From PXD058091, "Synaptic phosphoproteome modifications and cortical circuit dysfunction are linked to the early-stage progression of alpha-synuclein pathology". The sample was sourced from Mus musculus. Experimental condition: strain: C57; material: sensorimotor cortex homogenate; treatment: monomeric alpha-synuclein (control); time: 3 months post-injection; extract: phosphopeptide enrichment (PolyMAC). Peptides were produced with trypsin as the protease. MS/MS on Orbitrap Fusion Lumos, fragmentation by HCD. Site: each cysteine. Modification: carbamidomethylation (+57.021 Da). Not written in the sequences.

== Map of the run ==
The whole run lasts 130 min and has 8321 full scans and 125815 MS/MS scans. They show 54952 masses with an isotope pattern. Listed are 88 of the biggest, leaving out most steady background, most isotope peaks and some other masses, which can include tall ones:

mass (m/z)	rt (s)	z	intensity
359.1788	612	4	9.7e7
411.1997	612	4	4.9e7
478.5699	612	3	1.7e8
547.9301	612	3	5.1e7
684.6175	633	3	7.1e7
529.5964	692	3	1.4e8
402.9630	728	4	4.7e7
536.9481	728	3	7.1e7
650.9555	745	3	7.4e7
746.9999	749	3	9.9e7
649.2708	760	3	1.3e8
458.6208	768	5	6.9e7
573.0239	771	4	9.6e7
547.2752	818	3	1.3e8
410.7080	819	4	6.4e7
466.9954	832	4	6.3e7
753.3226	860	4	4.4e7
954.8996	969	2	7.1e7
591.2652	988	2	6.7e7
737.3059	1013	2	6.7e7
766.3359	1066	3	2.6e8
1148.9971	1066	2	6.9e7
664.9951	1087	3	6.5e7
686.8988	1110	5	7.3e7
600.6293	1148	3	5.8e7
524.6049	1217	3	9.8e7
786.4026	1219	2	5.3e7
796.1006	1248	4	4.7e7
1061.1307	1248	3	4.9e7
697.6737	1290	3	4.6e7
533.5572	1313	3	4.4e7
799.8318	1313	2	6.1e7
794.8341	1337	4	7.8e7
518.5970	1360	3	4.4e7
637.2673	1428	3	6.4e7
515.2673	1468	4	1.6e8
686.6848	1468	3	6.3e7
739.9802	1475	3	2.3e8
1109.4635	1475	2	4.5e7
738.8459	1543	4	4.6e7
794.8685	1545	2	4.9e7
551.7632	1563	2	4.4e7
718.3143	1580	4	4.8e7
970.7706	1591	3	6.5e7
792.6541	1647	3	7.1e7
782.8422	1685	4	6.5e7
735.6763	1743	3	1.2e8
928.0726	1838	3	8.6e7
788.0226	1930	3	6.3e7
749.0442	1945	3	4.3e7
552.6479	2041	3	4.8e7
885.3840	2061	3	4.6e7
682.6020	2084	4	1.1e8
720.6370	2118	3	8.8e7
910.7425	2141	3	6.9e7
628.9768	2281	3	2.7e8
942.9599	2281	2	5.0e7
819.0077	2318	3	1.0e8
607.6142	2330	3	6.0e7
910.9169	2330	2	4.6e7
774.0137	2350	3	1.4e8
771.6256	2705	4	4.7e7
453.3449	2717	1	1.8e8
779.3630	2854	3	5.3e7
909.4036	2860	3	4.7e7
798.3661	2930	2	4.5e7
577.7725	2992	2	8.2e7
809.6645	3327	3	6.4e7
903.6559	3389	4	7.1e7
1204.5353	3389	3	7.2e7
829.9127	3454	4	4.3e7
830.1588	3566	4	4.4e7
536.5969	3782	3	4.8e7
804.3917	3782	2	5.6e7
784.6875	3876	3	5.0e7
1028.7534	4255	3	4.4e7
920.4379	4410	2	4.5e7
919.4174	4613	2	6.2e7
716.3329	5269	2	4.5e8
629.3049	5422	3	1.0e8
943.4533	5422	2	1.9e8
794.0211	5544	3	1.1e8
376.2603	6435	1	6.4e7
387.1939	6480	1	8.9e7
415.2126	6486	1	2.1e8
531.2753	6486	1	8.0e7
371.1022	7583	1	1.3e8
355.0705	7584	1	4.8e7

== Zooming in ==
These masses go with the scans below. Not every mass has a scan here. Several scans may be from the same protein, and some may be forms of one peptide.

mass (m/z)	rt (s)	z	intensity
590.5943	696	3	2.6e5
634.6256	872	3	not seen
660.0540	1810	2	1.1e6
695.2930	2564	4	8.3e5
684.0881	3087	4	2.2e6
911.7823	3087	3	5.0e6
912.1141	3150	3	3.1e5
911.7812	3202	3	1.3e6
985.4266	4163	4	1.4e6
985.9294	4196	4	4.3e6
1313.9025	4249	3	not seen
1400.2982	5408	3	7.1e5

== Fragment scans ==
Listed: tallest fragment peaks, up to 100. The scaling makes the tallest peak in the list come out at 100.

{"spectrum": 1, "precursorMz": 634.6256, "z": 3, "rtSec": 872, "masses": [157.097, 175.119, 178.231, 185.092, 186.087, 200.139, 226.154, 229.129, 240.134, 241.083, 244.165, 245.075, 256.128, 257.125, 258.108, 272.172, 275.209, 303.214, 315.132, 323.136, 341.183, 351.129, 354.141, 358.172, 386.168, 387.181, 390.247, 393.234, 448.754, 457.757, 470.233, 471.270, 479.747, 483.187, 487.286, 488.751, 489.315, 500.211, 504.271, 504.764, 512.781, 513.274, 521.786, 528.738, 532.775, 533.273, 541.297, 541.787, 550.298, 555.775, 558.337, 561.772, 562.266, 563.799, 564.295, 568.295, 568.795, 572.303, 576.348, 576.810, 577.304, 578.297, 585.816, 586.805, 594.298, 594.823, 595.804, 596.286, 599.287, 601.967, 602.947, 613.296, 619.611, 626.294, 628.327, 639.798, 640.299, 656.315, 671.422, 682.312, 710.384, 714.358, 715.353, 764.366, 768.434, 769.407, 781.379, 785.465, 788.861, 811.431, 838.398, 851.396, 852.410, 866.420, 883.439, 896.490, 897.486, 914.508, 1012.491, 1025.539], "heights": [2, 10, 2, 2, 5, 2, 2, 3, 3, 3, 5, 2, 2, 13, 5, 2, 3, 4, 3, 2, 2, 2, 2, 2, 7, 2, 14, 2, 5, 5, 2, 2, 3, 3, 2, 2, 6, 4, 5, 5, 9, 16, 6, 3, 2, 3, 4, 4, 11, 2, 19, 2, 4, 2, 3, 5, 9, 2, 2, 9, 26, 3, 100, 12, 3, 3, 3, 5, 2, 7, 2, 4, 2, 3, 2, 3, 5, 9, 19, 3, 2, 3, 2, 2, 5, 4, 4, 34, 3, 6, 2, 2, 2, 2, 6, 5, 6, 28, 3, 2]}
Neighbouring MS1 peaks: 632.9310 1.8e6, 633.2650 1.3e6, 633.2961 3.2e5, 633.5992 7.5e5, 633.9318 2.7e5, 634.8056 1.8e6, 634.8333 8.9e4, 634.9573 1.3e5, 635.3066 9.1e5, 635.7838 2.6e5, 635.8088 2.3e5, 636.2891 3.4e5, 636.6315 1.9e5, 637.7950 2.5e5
Proposed peptide: KVSVEPQDS(+79.97)HQDAQPR selected as M+1
Confidence: 0.20
Alternative assignments: DGGENCEDKSPPGPASKR selected as M+1 (confidence 0.10); anything else (confidence 0.70)
The fragments do not clearly separate these candidates.
From: Solute carrier organic anion transporter family member 2B1 (Slco2b1, Q8BXB6), if the peptide is right
Ions assigned (top candidate):
- y1, 175.119
- y2, 272.172
- y4, 471.270
- y5-H2O, 568.295
- y6, 714.358
- b7, 768.434
- y7, 851.396
- b8-NH3, 866.420
- b8, 883.439

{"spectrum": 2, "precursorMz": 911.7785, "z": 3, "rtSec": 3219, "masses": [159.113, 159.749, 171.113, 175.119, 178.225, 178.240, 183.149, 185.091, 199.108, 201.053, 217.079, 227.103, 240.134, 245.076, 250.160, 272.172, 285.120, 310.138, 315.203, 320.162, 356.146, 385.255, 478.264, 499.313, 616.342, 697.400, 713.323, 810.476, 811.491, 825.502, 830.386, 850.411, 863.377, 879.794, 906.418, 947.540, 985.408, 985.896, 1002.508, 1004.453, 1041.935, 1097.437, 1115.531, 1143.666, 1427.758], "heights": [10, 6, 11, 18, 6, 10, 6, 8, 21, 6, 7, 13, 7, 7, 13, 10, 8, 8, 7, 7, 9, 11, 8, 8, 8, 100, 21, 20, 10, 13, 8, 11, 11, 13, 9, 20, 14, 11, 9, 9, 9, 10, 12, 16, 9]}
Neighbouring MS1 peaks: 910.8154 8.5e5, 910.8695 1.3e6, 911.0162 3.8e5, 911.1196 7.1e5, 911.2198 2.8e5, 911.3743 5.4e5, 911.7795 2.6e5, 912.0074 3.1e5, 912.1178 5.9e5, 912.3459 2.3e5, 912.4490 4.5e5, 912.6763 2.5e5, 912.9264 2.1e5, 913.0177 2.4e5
Proposed peptide: KSVYGVTDETQSQS(+79.97)PVHIPSQPIR
Confidence: 0.70
Alternative assignments: KSVYGVTDETQS(+79.97)QSPVHIPSQPIR (confidence 0.10); anything else (confidence 0.20)
Positional isomers that this scan does not fully resolve.
From: Regulator of G-protein signaling 6 (Rgs6, Q9Z2H2)
Ions assigned (top candidate):
- y1, 175.119
- int. PS, 185.091
- b2-NH3, 199.108
- int. TD, 217.079
- int. DE, 245.076
- b3, 315.203
- int. VYG, 320.162
- y3, 385.255
- b4, 478.264
- b6-H2O, 616.342
- y6, 697.400
- y7, 810.476
- y8, 947.540
- y10, 1143.666
- y13-H3PO4, 1427.758

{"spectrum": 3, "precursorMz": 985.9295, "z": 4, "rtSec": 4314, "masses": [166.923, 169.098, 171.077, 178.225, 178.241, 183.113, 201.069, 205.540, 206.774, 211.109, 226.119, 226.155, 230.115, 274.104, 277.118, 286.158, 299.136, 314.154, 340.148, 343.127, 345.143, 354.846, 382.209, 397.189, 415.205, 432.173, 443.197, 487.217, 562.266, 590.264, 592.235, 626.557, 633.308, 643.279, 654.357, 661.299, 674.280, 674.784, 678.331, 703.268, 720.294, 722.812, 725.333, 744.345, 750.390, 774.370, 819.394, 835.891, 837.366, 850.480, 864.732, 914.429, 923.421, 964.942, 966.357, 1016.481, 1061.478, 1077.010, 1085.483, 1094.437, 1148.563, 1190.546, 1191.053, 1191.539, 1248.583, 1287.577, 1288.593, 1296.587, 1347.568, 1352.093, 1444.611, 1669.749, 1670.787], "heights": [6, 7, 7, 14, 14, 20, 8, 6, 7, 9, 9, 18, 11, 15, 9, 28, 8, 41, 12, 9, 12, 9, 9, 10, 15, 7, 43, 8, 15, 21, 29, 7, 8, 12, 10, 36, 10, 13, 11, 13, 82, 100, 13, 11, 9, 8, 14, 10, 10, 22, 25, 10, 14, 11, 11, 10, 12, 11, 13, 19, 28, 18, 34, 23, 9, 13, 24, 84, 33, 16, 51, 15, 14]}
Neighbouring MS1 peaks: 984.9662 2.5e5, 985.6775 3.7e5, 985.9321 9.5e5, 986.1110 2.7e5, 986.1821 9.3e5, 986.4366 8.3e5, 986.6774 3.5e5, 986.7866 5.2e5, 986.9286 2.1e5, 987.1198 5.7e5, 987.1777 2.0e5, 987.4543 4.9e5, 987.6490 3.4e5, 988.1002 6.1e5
Proposed peptide: MSLEFATGDS(+79.97)TQPN(+0.98)GGLSHTGTPKPPGVQMDQPCCR selected as M+1
Confidence: 0.45
Alternative assignments: MS(+79.97)LEFATGDSTQPNGGLSHTGTPKPPGVQMDQPCCR selected as M+2 (confidence 0.40)
From: Endophilin-A1 (Sh3gl2, Q62420)
Ions assigned (top candidate):
- b2-H2O, 201.069
- int. QP, 226.119
- int. PK, 226.155
- int. TQ, 230.115
- int. TGD, 274.104
- int. EF, 277.118
- b3-H2O, 314.154
- int. ATGD, 345.143
- int. PGVQ, 382.209
- b4-H2O, 443.197
- b5-H2O, 590.264
- y4, 592.235
- b6-H2O, 661.299
- y11²⁺, 674.280
- y11²⁺ isotope, 674.784
- y5-NH3, 703.268
- y5, 720.294
- y12²⁺, 722.812
- b8, 837.366
- y24³⁺, 864.732
- y16²⁺, 914.429
- y17²⁺, 964.942
- y7, 966.357
- y8, 1094.437
- y22²⁺, 1190.546
- y22²⁺ isotope, 1191.053
- y24-H2O²⁺, 1287.577
- y24²⁺, 1296.587
- y11, 1347.568
- y25-NH3²⁺, 1352.093
- y12, 1444.611
- y14, 1669.749

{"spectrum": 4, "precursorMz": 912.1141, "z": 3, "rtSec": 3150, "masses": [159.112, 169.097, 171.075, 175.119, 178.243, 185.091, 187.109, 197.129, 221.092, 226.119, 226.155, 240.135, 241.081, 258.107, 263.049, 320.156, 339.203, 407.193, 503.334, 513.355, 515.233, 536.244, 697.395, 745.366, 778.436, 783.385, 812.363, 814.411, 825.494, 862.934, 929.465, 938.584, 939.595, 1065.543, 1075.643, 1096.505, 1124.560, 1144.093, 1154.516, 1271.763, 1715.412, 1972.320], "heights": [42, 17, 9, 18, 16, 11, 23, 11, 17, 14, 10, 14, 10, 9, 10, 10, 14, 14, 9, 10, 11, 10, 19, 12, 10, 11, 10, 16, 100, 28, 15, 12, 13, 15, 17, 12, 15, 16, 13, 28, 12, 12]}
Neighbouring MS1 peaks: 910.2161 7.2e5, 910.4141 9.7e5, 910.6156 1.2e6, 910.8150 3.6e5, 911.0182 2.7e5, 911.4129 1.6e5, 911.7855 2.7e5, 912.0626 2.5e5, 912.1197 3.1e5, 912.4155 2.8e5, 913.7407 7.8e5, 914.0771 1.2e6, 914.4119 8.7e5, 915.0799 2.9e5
Proposed peptide: SVYGVTDETQSQS(+79.97)PVHIPSQPIRK selected as M+1
Confidence: 0.70
Alternative assignments: SVYGVTDETQS(+79.97)QSPVHIPSQPIRK selected as M+1 (confidence 0.20); anything else (confidence 0.10)
Positional isomers that this scan does not fully resolve.
From: Regulator of G-protein signaling 6 (Rgs6, Q9Z2H2)
Ions assigned (top candidate):
- a2, 159.112
- b2-H2O, 169.097
- int. PS, 185.091
- b2, 187.109
- int. PV, 197.129
- int. YG, 221.092
- int. QP, 226.119
- int. QPI, 339.203
- b4, 407.193
- y4, 513.355
- y14-H3PO4²⁺, 778.436
- y7, 825.494
- y8, 938.584
- y8 isotope, 939.595
- y19-H3PO4²⁺, 1065.543
- y9, 1075.643
- y11, 1271.763

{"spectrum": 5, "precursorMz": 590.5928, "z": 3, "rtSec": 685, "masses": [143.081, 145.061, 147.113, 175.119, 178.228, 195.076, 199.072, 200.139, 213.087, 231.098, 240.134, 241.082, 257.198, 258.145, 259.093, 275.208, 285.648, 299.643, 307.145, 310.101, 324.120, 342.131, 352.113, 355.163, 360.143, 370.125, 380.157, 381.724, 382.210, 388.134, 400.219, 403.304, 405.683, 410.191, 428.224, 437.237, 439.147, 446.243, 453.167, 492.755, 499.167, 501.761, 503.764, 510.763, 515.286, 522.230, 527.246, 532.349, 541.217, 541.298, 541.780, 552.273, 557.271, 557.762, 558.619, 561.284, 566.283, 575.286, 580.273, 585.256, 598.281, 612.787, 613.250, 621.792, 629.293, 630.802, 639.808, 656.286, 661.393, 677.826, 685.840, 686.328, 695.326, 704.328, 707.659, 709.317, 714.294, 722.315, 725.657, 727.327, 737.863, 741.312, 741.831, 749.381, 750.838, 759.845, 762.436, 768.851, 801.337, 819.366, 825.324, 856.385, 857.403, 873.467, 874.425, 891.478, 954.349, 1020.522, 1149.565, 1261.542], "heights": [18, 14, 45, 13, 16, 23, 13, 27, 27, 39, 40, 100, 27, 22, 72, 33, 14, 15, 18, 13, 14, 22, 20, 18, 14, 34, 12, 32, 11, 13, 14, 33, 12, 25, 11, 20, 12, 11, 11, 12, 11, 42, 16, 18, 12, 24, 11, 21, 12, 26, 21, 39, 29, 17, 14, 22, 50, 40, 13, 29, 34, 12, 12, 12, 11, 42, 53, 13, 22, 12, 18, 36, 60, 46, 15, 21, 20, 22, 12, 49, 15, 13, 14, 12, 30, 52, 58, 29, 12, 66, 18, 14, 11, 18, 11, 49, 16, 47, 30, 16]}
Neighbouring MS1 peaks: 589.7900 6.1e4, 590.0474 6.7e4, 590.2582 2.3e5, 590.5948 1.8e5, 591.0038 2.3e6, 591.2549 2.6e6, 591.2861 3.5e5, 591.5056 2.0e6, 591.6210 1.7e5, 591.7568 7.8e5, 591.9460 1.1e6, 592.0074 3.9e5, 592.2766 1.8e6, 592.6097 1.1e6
Proposed peptide: SGSS(+79.97)PPKQTPAESQCK selected as M+1
Confidence: 0.50
Alternative assignments: SGS(+79.97)SPPKQTPAESQCK selected as M+1 (confidence 0.15); anything else (confidence 0.35)
Positional isomers that this scan does not fully resolve.
From: Ankyrin repeat domain 50 (Ankrd50, F7BE84), if the peptide is right
Ions assigned (top candidate):
- b2, 145.061
- y1, 147.113
- y2, 307.145
- y7²⁺, 410.191
- b11-H3PO4²⁺, 510.763
- y4, 522.230
- b12-H3PO4²⁺, 575.286
- y10-NH3²⁺, 580.273
- y12²⁺, 685.840
- y6, 722.315
- y7, 819.366
- b11-H3PO4, 1020.522
- b12-H3PO4, 1149.565

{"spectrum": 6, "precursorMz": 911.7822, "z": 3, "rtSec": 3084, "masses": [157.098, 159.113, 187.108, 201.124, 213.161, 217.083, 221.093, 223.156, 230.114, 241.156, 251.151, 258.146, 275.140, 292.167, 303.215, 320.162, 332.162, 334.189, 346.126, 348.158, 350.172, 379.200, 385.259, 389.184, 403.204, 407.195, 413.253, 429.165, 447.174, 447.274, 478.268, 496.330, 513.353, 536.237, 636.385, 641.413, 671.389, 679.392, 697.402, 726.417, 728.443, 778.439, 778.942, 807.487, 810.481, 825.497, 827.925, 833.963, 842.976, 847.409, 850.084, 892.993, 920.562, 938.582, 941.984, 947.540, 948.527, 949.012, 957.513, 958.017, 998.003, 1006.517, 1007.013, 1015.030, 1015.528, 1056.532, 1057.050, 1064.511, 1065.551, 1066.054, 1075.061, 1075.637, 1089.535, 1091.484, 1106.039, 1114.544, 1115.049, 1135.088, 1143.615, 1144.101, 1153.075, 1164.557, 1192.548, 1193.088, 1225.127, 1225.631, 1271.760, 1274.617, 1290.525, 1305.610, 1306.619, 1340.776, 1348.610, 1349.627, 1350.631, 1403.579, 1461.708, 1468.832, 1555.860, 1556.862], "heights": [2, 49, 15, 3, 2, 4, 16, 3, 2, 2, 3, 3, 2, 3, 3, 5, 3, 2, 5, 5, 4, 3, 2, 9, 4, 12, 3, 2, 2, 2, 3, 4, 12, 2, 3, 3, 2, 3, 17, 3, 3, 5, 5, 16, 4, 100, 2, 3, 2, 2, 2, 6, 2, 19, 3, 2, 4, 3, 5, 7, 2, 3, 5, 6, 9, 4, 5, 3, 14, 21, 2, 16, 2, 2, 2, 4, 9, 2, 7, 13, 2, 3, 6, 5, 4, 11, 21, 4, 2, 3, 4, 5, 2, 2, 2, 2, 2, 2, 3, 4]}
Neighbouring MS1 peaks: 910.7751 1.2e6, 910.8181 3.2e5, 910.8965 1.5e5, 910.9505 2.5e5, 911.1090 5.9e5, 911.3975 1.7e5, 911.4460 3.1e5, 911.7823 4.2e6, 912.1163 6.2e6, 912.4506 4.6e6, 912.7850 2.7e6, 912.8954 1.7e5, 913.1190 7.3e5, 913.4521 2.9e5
Proposed peptide: SVYGVTDETQSQS(+79.97)PVHIPSQPIRK
Confidence: 0.95
Alternative assignments: -
From: Regulator of G-protein signaling 6 (Rgs6, Q9Z2H2)
Ions assigned:
- int. GV, 157.098
- a2, 159.113
- b2, 187.108
- int. VT, 201.124
- int. TD, 217.083
- int. YG, 221.093
- int. HI-CO, 223.156
- int. TQ, 230.114
- int. HI, 251.151
- int. GVT, 258.146
- y2, 303.215
- int. VYG, 320.162
- b3-H2O, 332.162
- int. PVH, 334.189
- int. TDE, 346.126
- b3, 350.172
- a4, 379.200
- b4-H2O, 389.184
- b4, 407.195
- y7²⁺, 413.253
- int. TDET, 447.174
- int. PVHI, 447.274
- y4-NH3, 496.330
- y4, 513.353
- y11²⁺, 636.385
- y5, 641.413
- int. PSQPIR, 679.392
- y6, 728.443
- y14-H3PO4²⁺, 778.439
- y14-H3PO4²⁺ isotope, 778.942
- y7-H2O, 807.487
- y7, 825.497
- y16-H3PO4²⁺, 892.993
- y8-H2O, 920.562
- y8, 938.582
- y16²⁺, 941.984
- y17-H3PO4²⁺, 957.513
- y17-H3PO4²⁺ isotope, 958.017
- y17-NH3²⁺, 998.003
- y18-H3PO4²⁺, 1015.030
- y18-H3PO4²⁺ isotope, 1015.528
- y19-H3PO4²⁺, 1065.551
- y19-H3PO4²⁺ isotope, 1066.054
- y9, 1075.637
- y19-NH3²⁺, 1106.039
- y19²⁺, 1114.544
- y19²⁺ isotope, 1115.049
- y22-H3PO4²⁺, 1225.127
- y11, 1271.760
- y12-H3PO4, 1340.776
- y13-H3PO4, 1468.832
- y14-H3PO4, 1555.860
- y14-H3PO4 isotope, 1556.862

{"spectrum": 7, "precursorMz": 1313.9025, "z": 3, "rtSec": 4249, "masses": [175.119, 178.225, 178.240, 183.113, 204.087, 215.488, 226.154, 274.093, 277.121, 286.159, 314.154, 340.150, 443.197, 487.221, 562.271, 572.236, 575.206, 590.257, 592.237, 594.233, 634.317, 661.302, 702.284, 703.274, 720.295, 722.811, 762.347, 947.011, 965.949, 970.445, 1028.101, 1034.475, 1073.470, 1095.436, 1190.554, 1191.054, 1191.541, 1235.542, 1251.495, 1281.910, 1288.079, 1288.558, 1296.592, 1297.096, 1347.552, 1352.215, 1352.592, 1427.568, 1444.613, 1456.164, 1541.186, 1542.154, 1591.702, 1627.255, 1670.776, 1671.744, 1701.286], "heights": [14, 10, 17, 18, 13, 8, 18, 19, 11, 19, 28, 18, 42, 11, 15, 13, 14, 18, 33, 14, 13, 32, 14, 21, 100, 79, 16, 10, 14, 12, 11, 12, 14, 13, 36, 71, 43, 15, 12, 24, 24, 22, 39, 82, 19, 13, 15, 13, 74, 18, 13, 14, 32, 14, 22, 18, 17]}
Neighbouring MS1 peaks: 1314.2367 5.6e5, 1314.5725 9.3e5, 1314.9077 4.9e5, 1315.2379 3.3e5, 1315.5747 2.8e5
Proposed peptide: MS(+79.97)LEFATGDSTQPNGGLSHTGTPKPPGVQMDQPCCR selected as M+1
Confidence: 0.75
Alternative assignments: MSLEFATGDSTQPNGGLSHTGT(+79.97)PKPPGVQMDQPCCR selected as M+1 (confidence 0.05); anything else (confidence 0.20)
Positional isomers that this scan does not fully resolve.
From: Endophilin-A1 (Sh3gl2, Q62420), if the peptide is right
Ions assigned (top candidate):
- y1, 175.119
- int. PK, 226.154
- int. EF, 277.121
- b3-H3PO4, 314.154
- b4-H3PO4, 443.197
- y4-NH3, 575.206
- b5-H3PO4, 590.257
- y4, 592.237
- b6-H3PO4, 661.302
- y5-NH3, 703.274
- y5, 720.295
- y12²⁺, 722.811
- b7-H3PO4, 762.347
- y22²⁺, 1190.554
- y22²⁺ isotope, 1191.054
- b25-NH3²⁺, 1288.079
- b25²⁺, 1296.592
- b25²⁺ isotope, 1297.096
- y11, 1347.552
- b13-H2O, 1427.568
- y12, 1444.613

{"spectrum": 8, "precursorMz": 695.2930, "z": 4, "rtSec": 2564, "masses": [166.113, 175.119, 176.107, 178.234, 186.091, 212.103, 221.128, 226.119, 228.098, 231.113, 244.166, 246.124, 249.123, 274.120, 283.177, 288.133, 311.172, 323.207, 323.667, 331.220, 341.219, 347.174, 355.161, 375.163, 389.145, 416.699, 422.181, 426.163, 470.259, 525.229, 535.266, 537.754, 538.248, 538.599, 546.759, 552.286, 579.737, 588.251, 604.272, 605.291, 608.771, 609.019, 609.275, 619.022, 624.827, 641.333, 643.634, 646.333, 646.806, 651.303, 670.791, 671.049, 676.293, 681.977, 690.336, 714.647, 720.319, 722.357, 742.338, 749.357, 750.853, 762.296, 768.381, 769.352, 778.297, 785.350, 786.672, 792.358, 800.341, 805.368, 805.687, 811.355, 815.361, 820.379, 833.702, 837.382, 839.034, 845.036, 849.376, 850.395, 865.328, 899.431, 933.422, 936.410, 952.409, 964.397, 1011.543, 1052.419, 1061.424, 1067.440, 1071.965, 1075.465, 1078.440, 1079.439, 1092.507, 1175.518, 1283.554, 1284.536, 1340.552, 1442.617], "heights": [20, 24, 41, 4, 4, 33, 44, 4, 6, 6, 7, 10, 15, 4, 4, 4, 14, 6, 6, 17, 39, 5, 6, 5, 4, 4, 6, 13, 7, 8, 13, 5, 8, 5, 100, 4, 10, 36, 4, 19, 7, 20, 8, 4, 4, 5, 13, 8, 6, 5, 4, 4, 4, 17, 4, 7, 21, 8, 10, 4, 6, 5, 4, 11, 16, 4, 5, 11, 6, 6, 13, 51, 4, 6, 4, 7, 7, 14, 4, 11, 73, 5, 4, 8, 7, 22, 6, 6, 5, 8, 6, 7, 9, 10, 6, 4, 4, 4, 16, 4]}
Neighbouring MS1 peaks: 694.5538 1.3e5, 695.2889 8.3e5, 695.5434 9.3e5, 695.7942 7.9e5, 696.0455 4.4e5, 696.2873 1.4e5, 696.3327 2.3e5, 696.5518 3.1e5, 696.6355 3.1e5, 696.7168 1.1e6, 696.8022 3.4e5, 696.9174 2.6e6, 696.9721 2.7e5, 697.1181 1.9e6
Proposed peptide: FTGS(+79.97)FDDDAEIHRDPYGEEADRR
Confidence: 0.95
Alternative assignments: FT(+79.97)GSFDDDAEIHRDPYGEEADRR (confidence 0.05)
Positional isomers that this scan does not fully resolve.
From: Protein transport protein Sec16A (Sec16a, E9QAT4)
Ions assigned (top candidate):
- y2²⁺, 166.113
- y1, 175.119
- a2, 221.128
- b2-H2O, 231.113
- b2, 249.123
- b3-H2O, 288.133
- y5²⁺, 323.667
- y2, 331.220
- b4-H3PO4, 375.163
- y7²⁺, 416.699
- y9-H2O²⁺, 537.754
- y9-NH3²⁺, 538.248
- y13³⁺, 538.599
- y9²⁺, 546.759
- y10²⁺, 604.272
- y15³⁺, 605.291
- y16³⁺, 643.634
- y5, 646.333
- parent-H3PO4⁴⁺, 670.791
- y17³⁺, 681.977
- y18³⁺, 720.319
- y12-NH3²⁺, 742.338
- y12²⁺, 750.853
- y7-NH3, 815.361
- y9, 1092.507

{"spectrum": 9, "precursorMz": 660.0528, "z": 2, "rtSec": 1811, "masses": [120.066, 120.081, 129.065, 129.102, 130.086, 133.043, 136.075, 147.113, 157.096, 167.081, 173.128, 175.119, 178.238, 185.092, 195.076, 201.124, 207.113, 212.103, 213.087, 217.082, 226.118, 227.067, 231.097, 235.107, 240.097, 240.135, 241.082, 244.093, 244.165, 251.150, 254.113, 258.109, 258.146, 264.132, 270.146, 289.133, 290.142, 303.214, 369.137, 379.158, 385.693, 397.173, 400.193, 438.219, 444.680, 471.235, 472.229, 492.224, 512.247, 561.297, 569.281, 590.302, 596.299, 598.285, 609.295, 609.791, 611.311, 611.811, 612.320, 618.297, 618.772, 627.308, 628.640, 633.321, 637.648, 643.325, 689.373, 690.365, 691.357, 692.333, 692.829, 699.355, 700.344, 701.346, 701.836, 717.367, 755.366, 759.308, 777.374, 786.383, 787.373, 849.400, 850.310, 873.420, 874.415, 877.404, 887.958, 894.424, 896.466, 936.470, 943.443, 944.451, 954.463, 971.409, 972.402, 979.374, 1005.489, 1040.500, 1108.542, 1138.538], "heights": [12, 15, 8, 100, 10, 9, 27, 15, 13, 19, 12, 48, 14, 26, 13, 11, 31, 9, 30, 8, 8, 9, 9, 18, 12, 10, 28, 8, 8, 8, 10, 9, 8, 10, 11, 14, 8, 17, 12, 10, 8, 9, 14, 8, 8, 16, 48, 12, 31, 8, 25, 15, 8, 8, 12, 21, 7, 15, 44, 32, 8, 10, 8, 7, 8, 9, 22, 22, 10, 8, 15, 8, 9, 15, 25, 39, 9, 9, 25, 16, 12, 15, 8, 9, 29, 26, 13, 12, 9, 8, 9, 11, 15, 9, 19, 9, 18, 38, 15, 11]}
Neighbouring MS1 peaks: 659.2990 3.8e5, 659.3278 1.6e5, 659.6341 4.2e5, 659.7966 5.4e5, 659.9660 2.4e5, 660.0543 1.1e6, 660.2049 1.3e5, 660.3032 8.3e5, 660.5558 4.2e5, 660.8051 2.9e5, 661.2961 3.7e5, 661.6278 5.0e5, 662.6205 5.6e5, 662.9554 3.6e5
Proposed peptide: none found

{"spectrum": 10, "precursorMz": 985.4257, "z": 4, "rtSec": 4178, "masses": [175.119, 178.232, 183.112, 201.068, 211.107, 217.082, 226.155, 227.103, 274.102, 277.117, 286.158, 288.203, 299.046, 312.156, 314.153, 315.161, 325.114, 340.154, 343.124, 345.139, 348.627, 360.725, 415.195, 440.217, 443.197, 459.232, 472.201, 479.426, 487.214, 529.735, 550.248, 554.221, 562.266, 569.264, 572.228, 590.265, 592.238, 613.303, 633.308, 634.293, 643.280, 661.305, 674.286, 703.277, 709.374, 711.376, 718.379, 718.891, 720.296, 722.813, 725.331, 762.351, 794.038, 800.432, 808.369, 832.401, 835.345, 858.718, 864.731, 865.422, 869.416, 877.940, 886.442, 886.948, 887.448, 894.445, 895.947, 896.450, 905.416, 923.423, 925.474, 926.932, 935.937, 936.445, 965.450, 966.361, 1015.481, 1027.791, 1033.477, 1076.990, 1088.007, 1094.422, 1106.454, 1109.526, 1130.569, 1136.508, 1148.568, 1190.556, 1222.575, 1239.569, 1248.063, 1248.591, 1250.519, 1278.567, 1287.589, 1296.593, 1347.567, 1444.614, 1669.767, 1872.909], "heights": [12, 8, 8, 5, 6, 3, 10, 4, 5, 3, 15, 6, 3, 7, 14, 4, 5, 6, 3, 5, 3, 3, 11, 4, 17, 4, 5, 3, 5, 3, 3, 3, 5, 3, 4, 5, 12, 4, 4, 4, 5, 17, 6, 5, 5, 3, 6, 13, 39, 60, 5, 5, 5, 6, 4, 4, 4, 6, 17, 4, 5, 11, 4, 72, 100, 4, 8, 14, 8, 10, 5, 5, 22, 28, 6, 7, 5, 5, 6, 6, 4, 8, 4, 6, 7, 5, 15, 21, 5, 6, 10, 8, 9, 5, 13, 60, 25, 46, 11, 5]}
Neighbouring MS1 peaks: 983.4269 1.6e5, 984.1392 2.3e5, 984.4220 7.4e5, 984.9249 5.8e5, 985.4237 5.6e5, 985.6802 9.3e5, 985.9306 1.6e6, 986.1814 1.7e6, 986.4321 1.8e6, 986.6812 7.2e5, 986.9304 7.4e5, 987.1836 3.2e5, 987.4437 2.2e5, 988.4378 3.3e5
Proposed peptide: MS(+79.97)LEFATGDSTQPNGGLSHTGTPKPPGVQMDQPCCR
Confidence: 0.90
Alternative assignments: -
From: Endophilin-A1 (Sh3gl2, Q62420)
Ions assigned:
- y1, 175.119
- b2-H3PO4, 201.068
- int. PK, 226.155
- int. TGD, 274.102
- b2, 299.046
- b3-H3PO4, 314.153
- b4-H3PO4, 443.197
- b5-H3PO4, 590.265
- y4, 592.238
- b6-H3PO4, 661.305
- y11²⁺, 674.286
- y5-NH3, 703.277
- y5, 720.296
- y12²⁺, 722.813
- b7-H3PO4, 762.351
- y22³⁺, 794.038
- b25³⁺, 864.731
- y16-H2O²⁺, 905.416
- y7, 966.361
- y18²⁺, 1033.477
- y19²⁺, 1076.990
- y8, 1094.422
- y22²⁺, 1190.556
- b24²⁺, 1248.063
- y10, 1250.519
- b25-H2O²⁺, 1287.589
- b25²⁺, 1296.593
- y11, 1347.567
- y12, 1444.614
- y14, 1669.767

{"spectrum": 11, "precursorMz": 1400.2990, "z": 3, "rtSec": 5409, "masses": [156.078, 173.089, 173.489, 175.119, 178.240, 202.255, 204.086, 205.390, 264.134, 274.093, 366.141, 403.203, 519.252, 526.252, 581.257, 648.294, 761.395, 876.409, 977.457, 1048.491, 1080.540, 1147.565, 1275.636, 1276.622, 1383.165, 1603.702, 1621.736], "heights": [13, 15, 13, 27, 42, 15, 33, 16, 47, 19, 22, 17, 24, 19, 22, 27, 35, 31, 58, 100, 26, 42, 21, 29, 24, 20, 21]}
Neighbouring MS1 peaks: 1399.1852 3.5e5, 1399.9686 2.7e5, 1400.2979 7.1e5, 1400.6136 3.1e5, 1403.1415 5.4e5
Proposed peptide: IEENAETPALEDSLSS(+79.97)PLESQQQCWQVATDIENTER selected as M+1
Confidence: 0.30
Alternative assignments: IEENAET(+79.97)PALEDSLSSPLESQQQCWQVATDIENTER selected as M+1 (confidence 0.30); IEENAETPALEDSLS(+79.97)SPLESQQQCWQVATDIENTER selected as M+1 (confidence 0.10); IEENAETPALEDSLSSPLES(+79.97)QQQCWQVATDIENTER selected as M+1 (confidence 0.10); anything else (confidence 0.20)
Positional isomers that this scan does not fully resolve.
From: Regulator of G-protein signaling 7-binding protein (Rgs7bp, Q8BQP9), if the peptide is right
Ions assigned (top candidate):
- y1, 175.119
- y4, 519.252
- int. PALED, 526.252
- y5, 648.294
- y7, 876.409
- y8, 977.457
- y9, 1048.491
- y10, 1147.565
- y11, 1275.636
- y13-H2O, 1603.702
- y13, 1621.736

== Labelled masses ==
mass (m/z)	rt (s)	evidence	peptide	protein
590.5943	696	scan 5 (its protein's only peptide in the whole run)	SGSS(+79.97)PPKQTPAESQCK selected as M+1 (only a guess)	Ankrd50, if the peptide is right (rests on one peptide)
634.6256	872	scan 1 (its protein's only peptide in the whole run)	KVSVEPQDS(+79.97)HQDAQPR selected as M+1 (only a guess)	Slco2b1, if the peptide is right (rests on one peptide)
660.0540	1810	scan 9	unknown	-
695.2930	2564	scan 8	FTGS(+79.97)FDDDAEIHRDPYGEEADRR (site uncertain)	Sec16a
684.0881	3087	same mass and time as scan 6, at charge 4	SVYGVTDETQSQS(+79.97)PVHIPSQPIRK	Rgs6
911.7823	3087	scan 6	SVYGVTDETQSQS(+79.97)PVHIPSQPIRK	Rgs6
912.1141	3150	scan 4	SVYGVTDETQSQS(+79.97)PVHIPSQPIRK selected as M+1 (site uncertain)	Rgs6
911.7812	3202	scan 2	KSVYGVTDETQSQS(+79.97)PVHIPSQPIR (site uncertain)	Rgs6
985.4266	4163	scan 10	MS(+79.97)LEFATGDSTQPNGGLSHTGTPKPPGVQMDQPCCR	Sh3gl2
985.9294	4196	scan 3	MSLEFATGDS(+79.97)TQPN(+0.98)GGLSHTGTPKPPGVQMDQPCCR selected as M+1 (modification uncertain)	Sh3gl2
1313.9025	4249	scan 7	MS(+79.97)LEFATGDSTQPNGGLSHTGTPKPPGVQMDQPCCR selected as M+1 (uncertain)	Sh3gl2, if the peptide is right
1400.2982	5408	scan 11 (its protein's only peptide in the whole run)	IEENAETPALEDSLSS(+79.97)PLESQQQCWQVATDIENTER selected as M+1 (only a guess)	Rgs7bp, if the peptide is right (rests on one peptide)

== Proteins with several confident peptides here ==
- Scans 2, 4 and 6: 2 peptides of Regulator of G-protein signaling 6 (Rgs6, Q9Z2H2). These scans cover residues 231-255 of its 472 residues.